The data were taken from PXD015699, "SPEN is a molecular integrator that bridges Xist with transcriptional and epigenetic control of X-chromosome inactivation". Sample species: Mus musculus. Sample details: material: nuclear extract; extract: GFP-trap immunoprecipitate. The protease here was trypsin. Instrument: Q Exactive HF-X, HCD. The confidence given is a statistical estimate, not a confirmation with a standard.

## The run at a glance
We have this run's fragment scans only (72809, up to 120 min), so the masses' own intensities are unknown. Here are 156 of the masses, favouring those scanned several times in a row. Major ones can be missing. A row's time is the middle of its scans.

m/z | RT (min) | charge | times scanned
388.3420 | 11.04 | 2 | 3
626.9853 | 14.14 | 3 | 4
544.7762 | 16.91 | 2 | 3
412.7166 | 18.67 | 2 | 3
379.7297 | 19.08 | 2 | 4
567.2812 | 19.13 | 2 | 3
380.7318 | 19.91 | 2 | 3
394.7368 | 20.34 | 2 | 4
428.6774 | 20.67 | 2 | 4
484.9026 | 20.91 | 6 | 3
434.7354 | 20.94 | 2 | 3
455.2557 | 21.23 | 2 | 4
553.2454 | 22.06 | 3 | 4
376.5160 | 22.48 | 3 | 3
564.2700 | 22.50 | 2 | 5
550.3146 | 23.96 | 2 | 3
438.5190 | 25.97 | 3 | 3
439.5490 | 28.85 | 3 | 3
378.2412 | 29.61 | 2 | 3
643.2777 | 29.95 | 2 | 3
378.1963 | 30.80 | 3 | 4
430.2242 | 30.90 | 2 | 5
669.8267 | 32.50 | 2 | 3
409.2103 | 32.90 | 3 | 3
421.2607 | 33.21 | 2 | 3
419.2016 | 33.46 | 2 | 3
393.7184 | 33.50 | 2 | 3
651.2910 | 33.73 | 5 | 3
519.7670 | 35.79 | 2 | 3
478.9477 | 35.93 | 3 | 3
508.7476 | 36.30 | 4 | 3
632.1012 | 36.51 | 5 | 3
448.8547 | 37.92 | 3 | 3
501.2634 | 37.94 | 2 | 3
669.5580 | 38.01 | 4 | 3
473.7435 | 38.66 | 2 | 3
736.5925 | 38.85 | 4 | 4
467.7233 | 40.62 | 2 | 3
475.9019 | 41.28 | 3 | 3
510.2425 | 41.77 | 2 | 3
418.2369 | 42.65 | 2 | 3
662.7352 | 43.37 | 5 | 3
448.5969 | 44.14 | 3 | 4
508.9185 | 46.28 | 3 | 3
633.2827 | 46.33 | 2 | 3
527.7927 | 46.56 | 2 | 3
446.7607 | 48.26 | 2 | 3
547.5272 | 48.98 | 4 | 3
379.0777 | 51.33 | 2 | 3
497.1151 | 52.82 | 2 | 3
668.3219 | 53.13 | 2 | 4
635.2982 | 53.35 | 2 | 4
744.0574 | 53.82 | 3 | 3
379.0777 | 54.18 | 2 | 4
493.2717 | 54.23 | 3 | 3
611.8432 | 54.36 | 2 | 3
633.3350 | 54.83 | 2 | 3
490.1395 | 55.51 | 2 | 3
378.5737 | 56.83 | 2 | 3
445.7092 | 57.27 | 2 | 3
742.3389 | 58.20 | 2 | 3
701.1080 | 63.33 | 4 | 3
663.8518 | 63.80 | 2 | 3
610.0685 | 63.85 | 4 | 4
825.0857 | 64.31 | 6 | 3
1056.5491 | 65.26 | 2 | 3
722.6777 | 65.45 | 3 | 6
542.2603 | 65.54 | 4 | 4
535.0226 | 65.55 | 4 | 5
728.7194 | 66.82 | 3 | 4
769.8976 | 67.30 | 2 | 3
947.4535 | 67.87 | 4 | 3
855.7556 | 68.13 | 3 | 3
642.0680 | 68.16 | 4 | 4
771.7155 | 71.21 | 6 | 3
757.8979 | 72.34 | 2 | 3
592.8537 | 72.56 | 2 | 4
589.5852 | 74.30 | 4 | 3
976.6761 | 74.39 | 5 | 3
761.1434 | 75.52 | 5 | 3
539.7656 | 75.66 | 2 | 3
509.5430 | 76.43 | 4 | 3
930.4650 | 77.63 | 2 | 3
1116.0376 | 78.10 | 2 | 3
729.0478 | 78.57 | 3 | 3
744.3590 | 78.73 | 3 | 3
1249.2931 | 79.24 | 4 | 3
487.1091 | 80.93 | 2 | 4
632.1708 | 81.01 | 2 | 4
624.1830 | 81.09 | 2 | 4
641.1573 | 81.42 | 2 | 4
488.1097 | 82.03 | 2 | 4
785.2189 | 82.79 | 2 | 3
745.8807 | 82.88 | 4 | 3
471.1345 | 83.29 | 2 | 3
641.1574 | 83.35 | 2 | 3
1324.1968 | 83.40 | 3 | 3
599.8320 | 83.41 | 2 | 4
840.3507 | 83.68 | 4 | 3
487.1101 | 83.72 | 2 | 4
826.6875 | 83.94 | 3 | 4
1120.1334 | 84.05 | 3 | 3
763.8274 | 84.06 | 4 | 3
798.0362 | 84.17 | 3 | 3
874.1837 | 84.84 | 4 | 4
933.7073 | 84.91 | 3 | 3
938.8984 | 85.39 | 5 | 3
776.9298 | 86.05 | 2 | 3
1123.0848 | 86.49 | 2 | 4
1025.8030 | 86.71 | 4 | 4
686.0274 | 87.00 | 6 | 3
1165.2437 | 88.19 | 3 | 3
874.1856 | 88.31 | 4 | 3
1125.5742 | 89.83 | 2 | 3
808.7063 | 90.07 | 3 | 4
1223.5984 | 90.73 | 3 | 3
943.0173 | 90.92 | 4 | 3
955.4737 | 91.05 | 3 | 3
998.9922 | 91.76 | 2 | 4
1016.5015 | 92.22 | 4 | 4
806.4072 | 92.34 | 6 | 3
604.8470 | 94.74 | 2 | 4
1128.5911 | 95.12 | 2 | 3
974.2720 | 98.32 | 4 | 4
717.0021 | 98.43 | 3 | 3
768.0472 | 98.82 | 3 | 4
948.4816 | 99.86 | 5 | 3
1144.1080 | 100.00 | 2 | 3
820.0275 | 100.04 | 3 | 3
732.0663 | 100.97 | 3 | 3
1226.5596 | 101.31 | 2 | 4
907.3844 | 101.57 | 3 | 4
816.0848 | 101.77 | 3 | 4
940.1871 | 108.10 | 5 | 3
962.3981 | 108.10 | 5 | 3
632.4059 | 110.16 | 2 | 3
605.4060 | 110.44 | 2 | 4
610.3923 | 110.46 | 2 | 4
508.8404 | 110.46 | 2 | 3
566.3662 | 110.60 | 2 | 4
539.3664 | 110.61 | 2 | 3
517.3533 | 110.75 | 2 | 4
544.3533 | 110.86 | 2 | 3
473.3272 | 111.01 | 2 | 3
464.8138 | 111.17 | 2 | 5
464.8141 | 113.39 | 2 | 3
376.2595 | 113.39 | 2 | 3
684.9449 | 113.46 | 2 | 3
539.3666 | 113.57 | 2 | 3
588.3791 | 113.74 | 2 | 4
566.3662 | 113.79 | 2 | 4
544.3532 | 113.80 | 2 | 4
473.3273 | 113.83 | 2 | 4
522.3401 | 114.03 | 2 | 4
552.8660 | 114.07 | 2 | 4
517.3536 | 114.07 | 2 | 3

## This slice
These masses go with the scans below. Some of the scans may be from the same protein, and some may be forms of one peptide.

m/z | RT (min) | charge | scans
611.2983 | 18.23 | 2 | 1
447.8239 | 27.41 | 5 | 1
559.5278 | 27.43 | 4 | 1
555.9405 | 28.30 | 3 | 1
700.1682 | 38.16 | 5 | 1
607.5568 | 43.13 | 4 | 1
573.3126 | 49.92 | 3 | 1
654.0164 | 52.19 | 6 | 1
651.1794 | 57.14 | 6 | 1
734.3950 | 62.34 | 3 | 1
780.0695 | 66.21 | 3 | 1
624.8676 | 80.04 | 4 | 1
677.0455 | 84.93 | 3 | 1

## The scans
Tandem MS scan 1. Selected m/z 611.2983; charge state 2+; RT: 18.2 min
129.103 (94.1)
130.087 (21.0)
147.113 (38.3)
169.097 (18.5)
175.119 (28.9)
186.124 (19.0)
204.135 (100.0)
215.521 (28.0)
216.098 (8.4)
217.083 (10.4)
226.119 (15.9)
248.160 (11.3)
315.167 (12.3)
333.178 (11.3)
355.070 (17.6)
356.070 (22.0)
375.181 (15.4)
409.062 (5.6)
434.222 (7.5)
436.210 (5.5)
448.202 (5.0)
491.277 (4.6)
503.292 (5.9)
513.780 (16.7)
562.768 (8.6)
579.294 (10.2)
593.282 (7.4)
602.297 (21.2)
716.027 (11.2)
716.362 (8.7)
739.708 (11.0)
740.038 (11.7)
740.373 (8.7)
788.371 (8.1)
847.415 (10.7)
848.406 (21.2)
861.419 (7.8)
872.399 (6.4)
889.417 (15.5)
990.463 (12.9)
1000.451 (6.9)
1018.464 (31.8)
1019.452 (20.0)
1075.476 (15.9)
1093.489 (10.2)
Leading candidate: SMRPQTSTEGK
Posterior probability: 0.99
From: Predicted gene 4779 (Gm4779, A0A1B0GR91)
Labelled peaks:
y1-H2O 129.103
y1-NH3 130.087
y1 147.113
y2-H2O 186.124
y2 204.135
int(PQ) 226.119
y3-H2O 315.167
y3 333.178
b3 375.181
y4 434.222
b8-H2O²⁺ 436.210
p-H2O²⁺ 602.297
b7 788.371
y8 847.415
a8 861.419
b8-NH3 872.399
b8 889.417
a9 990.463
b9-H2O 1000.451
b9 1018.464
b10 1075.476

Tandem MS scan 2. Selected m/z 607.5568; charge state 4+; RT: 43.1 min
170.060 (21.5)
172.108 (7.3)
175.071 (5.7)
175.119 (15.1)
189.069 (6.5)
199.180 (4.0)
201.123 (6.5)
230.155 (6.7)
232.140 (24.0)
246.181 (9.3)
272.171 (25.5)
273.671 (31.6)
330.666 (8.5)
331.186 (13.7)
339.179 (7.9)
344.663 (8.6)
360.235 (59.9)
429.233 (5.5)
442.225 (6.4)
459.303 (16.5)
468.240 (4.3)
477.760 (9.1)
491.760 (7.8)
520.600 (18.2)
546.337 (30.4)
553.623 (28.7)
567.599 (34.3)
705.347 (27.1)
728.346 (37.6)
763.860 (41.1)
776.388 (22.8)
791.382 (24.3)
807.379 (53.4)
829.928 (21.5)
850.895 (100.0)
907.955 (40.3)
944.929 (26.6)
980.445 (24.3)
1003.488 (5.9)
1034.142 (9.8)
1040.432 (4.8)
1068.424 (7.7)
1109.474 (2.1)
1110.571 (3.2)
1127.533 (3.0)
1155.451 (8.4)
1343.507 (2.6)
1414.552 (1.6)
Leading candidate: LEWVATISGGGGNTYYPDSVKGR
Posterior probability: 0.90
From: Immunoglobulin heavy variable 5-9 (Ighv5-9, A0A075B5Q2)
Labelled peaks:
y3-NH3²⁺ 172.108
y1 175.119
y4²⁺ 230.155
y2 232.140
y5²⁺ 273.671
y6²⁺ 331.186
y3 360.235
y4 459.303
y5 546.337

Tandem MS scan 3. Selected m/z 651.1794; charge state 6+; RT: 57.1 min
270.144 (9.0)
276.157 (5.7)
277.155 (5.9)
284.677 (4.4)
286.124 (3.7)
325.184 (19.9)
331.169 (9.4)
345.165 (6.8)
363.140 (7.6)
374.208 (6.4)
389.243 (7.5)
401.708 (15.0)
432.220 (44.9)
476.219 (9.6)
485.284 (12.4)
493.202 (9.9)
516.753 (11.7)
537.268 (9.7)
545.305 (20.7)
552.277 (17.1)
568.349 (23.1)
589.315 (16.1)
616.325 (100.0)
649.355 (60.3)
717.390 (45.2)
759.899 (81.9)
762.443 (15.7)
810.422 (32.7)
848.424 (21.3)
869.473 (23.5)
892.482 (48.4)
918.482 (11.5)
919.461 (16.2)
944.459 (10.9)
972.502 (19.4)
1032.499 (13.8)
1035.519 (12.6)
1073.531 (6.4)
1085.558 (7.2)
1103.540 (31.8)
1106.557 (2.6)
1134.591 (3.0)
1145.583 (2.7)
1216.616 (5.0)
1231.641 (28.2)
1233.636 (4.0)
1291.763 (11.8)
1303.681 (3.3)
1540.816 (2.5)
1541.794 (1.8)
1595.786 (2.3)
Leading candidate: (-17.03)-QNHILKQPALGHPGQRPDKEPNLAYEPQLPYIEK
Posterior probability: 0.90
From: Tight junction protein 1 (Tjp1, P39447)
Labelled peaks:
y2 276.157
y5²⁺ 325.184
b3 363.140
int(LPY) 374.208
y3 389.243
b4 476.219
b5 589.315
y5 649.355
b6 717.390
y6 762.443
b26³⁺ 972.502
b12-NH3 1303.681
Apparently also in the isolation window: ALMESKETAAAMATLGEAR [z=3] - y4 432.220, y5 545.305, b10 1032.499, b11 1103.540

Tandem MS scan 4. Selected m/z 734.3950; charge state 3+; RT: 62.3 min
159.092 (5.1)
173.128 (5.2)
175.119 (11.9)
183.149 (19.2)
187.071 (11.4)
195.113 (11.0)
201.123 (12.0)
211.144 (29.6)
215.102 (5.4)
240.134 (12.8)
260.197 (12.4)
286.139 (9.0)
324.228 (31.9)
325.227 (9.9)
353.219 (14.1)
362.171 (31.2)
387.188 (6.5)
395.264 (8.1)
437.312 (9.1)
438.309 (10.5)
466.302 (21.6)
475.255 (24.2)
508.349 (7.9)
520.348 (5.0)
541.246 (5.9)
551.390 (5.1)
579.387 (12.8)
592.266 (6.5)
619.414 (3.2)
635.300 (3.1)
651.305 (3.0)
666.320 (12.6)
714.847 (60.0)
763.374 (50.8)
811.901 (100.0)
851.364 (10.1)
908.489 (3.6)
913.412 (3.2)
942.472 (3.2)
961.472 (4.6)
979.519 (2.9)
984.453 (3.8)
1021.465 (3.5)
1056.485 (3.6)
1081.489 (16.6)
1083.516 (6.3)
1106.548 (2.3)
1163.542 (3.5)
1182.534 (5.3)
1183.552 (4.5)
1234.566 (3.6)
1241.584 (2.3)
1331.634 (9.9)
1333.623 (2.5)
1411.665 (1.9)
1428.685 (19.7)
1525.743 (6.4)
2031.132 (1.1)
Leading candidate: AAPLLLPPPPAAMETGKENGAR
Posterior probability: 0.99
From: Serine/threonine-protein kinase 35 (Stk35, Q80ZW0)
Labelled peaks:
y1 175.119
int(PL-CO) 183.149
int(PP) 195.113
int(PL) 211.144
b3 240.134
int(PLL) 324.228
b4 353.219
int(APLL) 395.264
int(PLLL) 437.312
a5 438.309
b5 466.302
a6 551.390
b6 579.387
y13²⁺ 666.320
y14²⁺ 714.847
y15²⁺ 763.374
y16²⁺ 811.901
y9 961.472
y11 1163.542
y13 1331.634
y14-NH3 1411.665
y14 1428.685
y15 1525.743

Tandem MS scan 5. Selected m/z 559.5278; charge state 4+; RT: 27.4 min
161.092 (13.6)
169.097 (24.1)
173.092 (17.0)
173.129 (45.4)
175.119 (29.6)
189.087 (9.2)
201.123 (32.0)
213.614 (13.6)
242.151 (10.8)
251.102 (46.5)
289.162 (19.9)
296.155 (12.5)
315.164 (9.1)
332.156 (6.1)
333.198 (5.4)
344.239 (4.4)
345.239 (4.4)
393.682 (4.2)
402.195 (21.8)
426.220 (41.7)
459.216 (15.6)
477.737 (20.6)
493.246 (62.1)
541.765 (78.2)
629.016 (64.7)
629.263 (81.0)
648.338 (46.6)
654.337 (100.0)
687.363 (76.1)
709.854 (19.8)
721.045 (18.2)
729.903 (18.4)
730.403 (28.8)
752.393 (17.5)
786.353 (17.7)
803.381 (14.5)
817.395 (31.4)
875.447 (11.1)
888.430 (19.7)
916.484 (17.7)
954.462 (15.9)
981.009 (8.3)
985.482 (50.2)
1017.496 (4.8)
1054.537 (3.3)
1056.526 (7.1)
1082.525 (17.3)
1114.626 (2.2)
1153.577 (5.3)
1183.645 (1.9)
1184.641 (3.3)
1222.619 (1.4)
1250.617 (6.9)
Leading candidate: TSTLRHEEQPAPAYEVHNR
Posterior probability: 0.99
From: Tight junction protein 1 (Tjp1, P39447)
Labelled peaks:
a2 161.092
int(PA) 169.097
y1 175.119
b2 189.087
y3²⁺ 213.614
y2 289.162
y3 426.220
b8²⁺ 477.737
y8²⁺ 493.246
b9²⁺ 541.765
y5 654.337
b13²⁺ 709.854
y6 817.395
y7 888.430
b8 954.462
y8 985.482
y9 1056.526
b9 1082.525
y10 1153.577
a11 1222.619
b11 1250.617

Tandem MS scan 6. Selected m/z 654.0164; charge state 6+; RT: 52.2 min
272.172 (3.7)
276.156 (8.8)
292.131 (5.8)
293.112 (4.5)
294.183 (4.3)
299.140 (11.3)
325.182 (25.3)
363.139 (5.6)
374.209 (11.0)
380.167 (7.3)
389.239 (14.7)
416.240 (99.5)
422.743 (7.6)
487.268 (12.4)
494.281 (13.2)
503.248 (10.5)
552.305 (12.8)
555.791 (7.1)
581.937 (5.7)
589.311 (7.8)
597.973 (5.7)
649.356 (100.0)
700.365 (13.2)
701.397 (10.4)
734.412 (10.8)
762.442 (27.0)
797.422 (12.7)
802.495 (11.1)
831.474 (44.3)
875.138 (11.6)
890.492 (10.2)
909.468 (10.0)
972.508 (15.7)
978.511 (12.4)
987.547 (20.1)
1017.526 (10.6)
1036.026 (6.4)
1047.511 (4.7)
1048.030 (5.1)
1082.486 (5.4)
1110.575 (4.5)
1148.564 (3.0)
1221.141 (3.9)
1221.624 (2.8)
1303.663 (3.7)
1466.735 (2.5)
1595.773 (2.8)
Against scan 3, the neutral mass is about 17.02 Da heavier. The peaks in common include scan 3's y2, y3, y5, y5²⁺ and y6. Moved by the same mass: scan 3's b3 to 380.167.
Leading candidate: QNHILKQPALGHPGQRPDKEPNLAYEPQLPYIEK
Posterior probability: 0.60
Other contenders: none of these (confidence 0.40)
From: Tight junction protein 1 (Tjp1, P39447), if the peptide is right
Labelled peaks:
y2 276.156
int(YE) 293.112
y5²⁺ 325.182
b3-NH3 363.139
int(LPY) 374.209
b3 380.167
y3 389.239
b7-H2O²⁺ 422.743
y8²⁺ 494.281
int(PYIE) 503.248
y4 552.305
b5-NH3 589.311
y5 649.356
y6 762.442
y7 890.492
y8 987.547

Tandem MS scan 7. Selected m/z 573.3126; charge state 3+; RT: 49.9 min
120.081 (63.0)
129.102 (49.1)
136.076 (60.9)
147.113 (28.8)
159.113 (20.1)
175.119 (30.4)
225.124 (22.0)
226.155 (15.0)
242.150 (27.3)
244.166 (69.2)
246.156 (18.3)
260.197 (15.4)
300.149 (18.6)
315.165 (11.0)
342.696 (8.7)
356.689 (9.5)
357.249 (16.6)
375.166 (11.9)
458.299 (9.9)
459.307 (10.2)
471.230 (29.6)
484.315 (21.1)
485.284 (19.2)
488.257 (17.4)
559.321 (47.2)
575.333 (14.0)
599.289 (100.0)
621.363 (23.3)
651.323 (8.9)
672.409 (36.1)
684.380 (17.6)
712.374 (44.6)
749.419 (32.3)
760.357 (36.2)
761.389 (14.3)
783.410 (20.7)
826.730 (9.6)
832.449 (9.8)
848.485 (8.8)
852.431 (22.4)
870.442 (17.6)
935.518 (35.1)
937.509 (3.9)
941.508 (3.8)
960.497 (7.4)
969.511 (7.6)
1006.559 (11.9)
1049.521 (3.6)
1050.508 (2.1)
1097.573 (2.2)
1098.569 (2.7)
Leading candidate: NRAEQLASVQYTLPK
Posterior probability: 0.99
From: Tight junction protein 1 (Tjp1, P39447)
Labelled peaks:
y1-H2O 129.102
imm. Y 136.076
y1 147.113
y2-H2O 226.155
int(QL) 242.150
y2 244.166
b5²⁺ 300.149
int(SVQ) 315.165
b6²⁺ 356.689
y3 357.249
y4 458.299
b4 471.230
b5 599.289
y5 621.363
a6 684.380
b6 712.374
y6 749.419
b7 783.410
y7 848.485
b8-H2O 852.431
b8 870.442
y8 935.518
b9 969.511
y9 1006.559
b10 1097.573
b10+i 1098.569

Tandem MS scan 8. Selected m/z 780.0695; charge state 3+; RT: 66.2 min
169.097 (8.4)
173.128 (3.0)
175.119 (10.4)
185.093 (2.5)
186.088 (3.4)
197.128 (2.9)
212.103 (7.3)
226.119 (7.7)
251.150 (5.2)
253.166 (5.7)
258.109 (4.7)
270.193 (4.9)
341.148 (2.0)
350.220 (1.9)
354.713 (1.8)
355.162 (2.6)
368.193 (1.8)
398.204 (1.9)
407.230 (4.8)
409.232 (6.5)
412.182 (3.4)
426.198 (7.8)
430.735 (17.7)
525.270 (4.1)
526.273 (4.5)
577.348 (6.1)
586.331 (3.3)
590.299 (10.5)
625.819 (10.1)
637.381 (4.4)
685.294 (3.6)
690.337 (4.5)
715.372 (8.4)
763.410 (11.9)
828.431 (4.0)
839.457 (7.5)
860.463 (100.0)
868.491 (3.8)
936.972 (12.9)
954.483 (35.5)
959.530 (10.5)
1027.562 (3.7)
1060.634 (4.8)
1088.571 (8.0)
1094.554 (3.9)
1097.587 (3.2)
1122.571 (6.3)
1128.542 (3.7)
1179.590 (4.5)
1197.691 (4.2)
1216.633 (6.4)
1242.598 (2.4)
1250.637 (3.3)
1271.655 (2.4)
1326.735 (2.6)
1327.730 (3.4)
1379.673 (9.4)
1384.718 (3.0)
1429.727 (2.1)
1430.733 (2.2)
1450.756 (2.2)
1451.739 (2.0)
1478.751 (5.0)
Leading candidate: LRPAAQAMDPAGAEVPGEAFLAR
Posterior probability: 0.99
From: Serine/threonine-protein kinase 35 (Stk35, Q80ZW0)
Labelled peaks:
int(PA) 169.097
y1 175.119
int(VP) 197.128
int(PAG) 226.119
b2-NH3 253.166
int(GAE) 258.109
b2 270.193
int(DPAG) 341.148
b3-NH3 350.220
b7²⁺ 354.713
int(PGEA) 355.162
int(PAAQ) 368.193
int(PAGAE) 426.198
y8²⁺ 430.735
int(PAGAEV) 525.270
b10²⁺ 526.273
y5 577.348
b12²⁺ 590.299
b13²⁺ 625.819
b6 637.381
b14²⁺ 690.337
y7 763.410
b8 839.457
y8 860.463
b9 954.483
y9 959.530
y10 1088.571
b11 1122.571
b12 1179.590
y12 1216.633
b13 1250.637
b14 1379.673
y14 1384.718
a15 1450.756
b15 1478.751
Apparently also in the isolation window: GGPAEGQLQENDRVAMVNGVSMDNVEHAFAVQQLRK [z=5] - b3 212.103, b5 412.182, y9 1060.634, y10 1197.691, y11 1326.735

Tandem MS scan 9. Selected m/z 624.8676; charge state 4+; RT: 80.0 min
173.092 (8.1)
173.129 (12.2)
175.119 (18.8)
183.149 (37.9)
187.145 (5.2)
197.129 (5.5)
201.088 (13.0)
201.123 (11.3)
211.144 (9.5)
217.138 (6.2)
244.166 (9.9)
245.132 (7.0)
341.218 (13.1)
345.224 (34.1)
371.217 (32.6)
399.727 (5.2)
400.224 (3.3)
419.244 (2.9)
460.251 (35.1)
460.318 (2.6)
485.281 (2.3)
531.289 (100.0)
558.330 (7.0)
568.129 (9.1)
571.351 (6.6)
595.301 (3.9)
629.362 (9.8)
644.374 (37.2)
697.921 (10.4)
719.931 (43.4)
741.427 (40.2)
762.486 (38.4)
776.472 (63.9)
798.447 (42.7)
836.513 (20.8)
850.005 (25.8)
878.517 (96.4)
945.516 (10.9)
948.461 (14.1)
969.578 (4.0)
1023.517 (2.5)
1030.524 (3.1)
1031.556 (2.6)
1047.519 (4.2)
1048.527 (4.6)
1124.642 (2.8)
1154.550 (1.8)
Leading candidate: VVLREAGFLRPVTIFGPIADVAR
Posterior probability: 0.90
From: Tight junction protein 1 (Tjp1, P39447)
Labelled peaks:
int(EA-CO) 173.092
int(VT-CO) 173.129
y1 175.119
int(PI-CO) 183.149
int(PV) 197.129
int(EA) 201.088
int(VT) 201.123
int(PI) 211.144
y3 345.224
y7²⁺ 371.217
y8²⁺ 399.727
y4 460.251
y5 531.289
int(PVTIF) 558.330
b10²⁺ 571.351
y6 644.374
b13²⁺ 719.931
y7 741.427
b14²⁺ 776.472
y8 798.447
b15²⁺ 850.005
b16²⁺ 878.517
y9 945.516

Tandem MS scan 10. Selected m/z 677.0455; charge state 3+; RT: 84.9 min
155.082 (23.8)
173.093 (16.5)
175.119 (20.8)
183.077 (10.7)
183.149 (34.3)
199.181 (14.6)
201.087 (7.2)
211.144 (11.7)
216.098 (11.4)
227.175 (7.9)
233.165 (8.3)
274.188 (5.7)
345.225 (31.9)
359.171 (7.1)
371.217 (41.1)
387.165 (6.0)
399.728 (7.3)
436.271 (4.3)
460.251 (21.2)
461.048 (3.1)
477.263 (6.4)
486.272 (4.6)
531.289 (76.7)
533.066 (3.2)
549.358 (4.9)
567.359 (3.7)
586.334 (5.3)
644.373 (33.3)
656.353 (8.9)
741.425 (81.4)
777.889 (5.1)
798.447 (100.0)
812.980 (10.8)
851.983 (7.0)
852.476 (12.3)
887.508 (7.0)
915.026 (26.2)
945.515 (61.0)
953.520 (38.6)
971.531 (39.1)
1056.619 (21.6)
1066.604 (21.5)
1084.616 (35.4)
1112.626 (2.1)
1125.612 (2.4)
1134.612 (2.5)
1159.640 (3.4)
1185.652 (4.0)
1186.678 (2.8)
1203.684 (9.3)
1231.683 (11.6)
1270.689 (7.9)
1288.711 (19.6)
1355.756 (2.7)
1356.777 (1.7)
Relative to scan 9, the neutral mass is about 467.33 Da lighter. Shared peaks include that scan's y4, y5, y6, y7, y7²⁺, y8, y8²⁺ and y9. Shifted by that mass, divided by the ion's charge: that scan's b13²⁺ to 486.272 (b9²⁺ here).
Leading candidate: EAGFLRPVTIFGPIADVAR
Posterior probability: 0.99
From: Tight junction protein 1 (Tjp1, P39447)
Labelled peaks:
int(GP) 155.082
a2 173.093
y1 175.119
b2-H2O 183.077
int(PI-CO) 183.149
b2 201.087
int(PI) 211.144
y3 345.225
y7²⁺ 371.217
b4-H2O 387.165
y8²⁺ 399.728
y4 460.251
b9-H2O²⁺ 477.263
b9²⁺ 486.272
y5 531.289
y6 644.373
b6-H2O 656.353
y7 741.425
y8 798.447
y15²⁺ 812.980
b8-H2O 852.476
y17²⁺ 915.026
y9 945.515
b9-H2O 953.520
b9 971.531
a10 1056.619
b10-H2O 1066.604
b10 1084.616
y11 1159.640
a11 1203.684
b11 1231.683
b12-H2O 1270.689
b12 1288.711

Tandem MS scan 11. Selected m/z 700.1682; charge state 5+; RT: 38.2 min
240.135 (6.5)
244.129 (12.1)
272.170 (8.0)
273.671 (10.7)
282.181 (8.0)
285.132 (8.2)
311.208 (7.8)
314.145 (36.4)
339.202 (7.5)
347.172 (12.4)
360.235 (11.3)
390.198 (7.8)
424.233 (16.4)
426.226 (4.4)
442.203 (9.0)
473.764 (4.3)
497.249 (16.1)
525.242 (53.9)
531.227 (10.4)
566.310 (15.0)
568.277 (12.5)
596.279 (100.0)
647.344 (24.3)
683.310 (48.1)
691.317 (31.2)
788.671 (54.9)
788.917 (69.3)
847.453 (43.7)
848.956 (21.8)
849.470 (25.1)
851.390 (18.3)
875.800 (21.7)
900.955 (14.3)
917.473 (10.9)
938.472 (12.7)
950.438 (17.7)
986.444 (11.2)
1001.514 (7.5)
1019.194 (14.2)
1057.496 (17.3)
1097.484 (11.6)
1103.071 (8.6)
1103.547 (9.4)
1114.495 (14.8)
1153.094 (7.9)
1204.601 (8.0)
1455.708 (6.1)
Leading candidate: MSKPGAISTPVKHVDDHPPKAVEEVTVEKNEK
Posterior probability: 0.90
From: Tight junction protein 1 (Tjp1, P39447)
Labelled peaks:
b3 347.172
y3 390.198
y7²⁺ 424.233
y8²⁺ 473.764
y15³⁺ 566.310
y5 647.344
y7 847.453
y15²⁺ 848.956
b17²⁺ 900.955
y16²⁺ 917.473
y10 1204.601

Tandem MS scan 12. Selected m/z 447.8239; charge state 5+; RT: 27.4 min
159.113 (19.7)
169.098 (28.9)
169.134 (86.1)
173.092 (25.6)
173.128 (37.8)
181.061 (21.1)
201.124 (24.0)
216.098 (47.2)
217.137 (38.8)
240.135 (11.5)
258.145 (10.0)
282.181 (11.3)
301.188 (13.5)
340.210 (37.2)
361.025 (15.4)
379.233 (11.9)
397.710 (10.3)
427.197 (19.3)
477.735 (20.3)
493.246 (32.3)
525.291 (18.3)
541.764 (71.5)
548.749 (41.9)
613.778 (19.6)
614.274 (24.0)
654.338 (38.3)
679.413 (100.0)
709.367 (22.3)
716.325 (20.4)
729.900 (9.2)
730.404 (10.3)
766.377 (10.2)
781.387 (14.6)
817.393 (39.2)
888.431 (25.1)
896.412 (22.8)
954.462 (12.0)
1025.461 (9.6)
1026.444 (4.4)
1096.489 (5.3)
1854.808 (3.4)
The same neutral mass as scan 5, at another charge and at about the same time. Shared peaks include that scan's b8, b8²⁺, b9²⁺, y6, y7 and y8²⁺.
Leading candidate: TSTLRHEEQPAPAYEVHNR
Posterior probability: 0.90
From: Tight junction protein 1 (Tjp1, P39447)
Labelled peaks:
int(APA) 240.135
b8²⁺ 477.735
y8²⁺ 493.246
y4 525.291
b9²⁺ 541.764
y6 817.393
y7 888.431
b8 954.462

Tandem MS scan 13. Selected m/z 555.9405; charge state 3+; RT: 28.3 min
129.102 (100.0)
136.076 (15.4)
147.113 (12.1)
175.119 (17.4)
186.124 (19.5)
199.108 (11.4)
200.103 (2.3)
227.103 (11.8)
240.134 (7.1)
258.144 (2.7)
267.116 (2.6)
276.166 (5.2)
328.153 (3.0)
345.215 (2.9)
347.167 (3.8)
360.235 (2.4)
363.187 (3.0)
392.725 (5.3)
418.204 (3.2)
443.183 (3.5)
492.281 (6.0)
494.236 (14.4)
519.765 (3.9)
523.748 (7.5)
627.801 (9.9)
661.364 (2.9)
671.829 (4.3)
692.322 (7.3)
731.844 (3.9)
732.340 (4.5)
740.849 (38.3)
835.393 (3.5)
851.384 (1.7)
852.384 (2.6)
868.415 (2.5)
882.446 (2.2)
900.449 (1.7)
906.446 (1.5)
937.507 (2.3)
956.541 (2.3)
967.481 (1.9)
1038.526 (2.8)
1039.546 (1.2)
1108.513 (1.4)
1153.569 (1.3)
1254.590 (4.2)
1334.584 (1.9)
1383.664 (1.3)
Leading candidate: GKPETDAVDRSFSEK
Posterior probability: 0.99
From: Tight junction protein 1 (Tjp1, P39447)
Labelled peaks:
y1-H2O 129.102
y1 147.113
b2 186.124
y2-H2O 258.144
int(PET) 328.153
y3 363.187
y13³⁺ 494.236
y9²⁺ 519.765
y11²⁺ 627.801
y12²⁺ 692.322
y13-H2O²⁺ 731.844
y13-NH3²⁺ 732.340
y13²⁺ 740.849
y7-NH3 851.384
y7 868.415
y8 967.481
y9 1038.526
y11 1254.590

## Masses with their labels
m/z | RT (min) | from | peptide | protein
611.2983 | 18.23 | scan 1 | SMRPQTSTEGK | Predicted gene 4779 (A0A1B0GR91)
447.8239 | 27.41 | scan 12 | TSTLRHEEQPAPAYEVHNR | Tjp1
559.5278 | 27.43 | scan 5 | TSTLRHEEQPAPAYEVHNR | Tjp1
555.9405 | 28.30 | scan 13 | GKPETDAVDRSFSEK | Tjp1
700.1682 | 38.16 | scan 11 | MSKPGAISTPVKHVDDHPPKAVEEVTVEKNEK | Tjp1
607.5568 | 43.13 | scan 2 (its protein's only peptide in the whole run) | LEWVATISGGGGNTYYPDSVKGR | Ighv5-9 (rests on one peptide)
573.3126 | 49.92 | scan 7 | NRAEQLASVQYTLPK | Tjp1
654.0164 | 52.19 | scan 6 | QNHILKQPALGHPGQRPDKEPNLAYEPQLPYIEK (uncertain) | Tjp1, if the peptide is right
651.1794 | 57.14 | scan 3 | (-17.03)-QNHILKQPALGHPGQRPDKEPNLAYEPQLPYIEK | Tjp1
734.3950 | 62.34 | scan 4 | AAPLLLPPPPAAMETGKENGAR | Stk35
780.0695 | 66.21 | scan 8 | LRPAAQAMDPAGAEVPGEAFLAR | Stk35
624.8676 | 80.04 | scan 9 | VVLREAGFLRPVTIFGPIADVAR | Tjp1
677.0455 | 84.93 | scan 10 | EAGFLRPVTIFGPIADVAR | Tjp1

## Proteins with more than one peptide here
- Scans 3, 5, 7, 9, 10, 11, 12 and 13: 7 peptides of Tight junction protein 1 (Tjp1, P39447). These scans cover residues 346-377, 578-592, 636-658, 1015-1048, 1151-1169 and 1401-1415 of its 1745 residues. Scan 6 may belong here too.
- Scans 4 and 8: 2 peptides of Serine/threonine-protein kinase 35 (Stk35, Q80ZW0). These scans cover residues 126-147 and 169-191 of its 539 residues.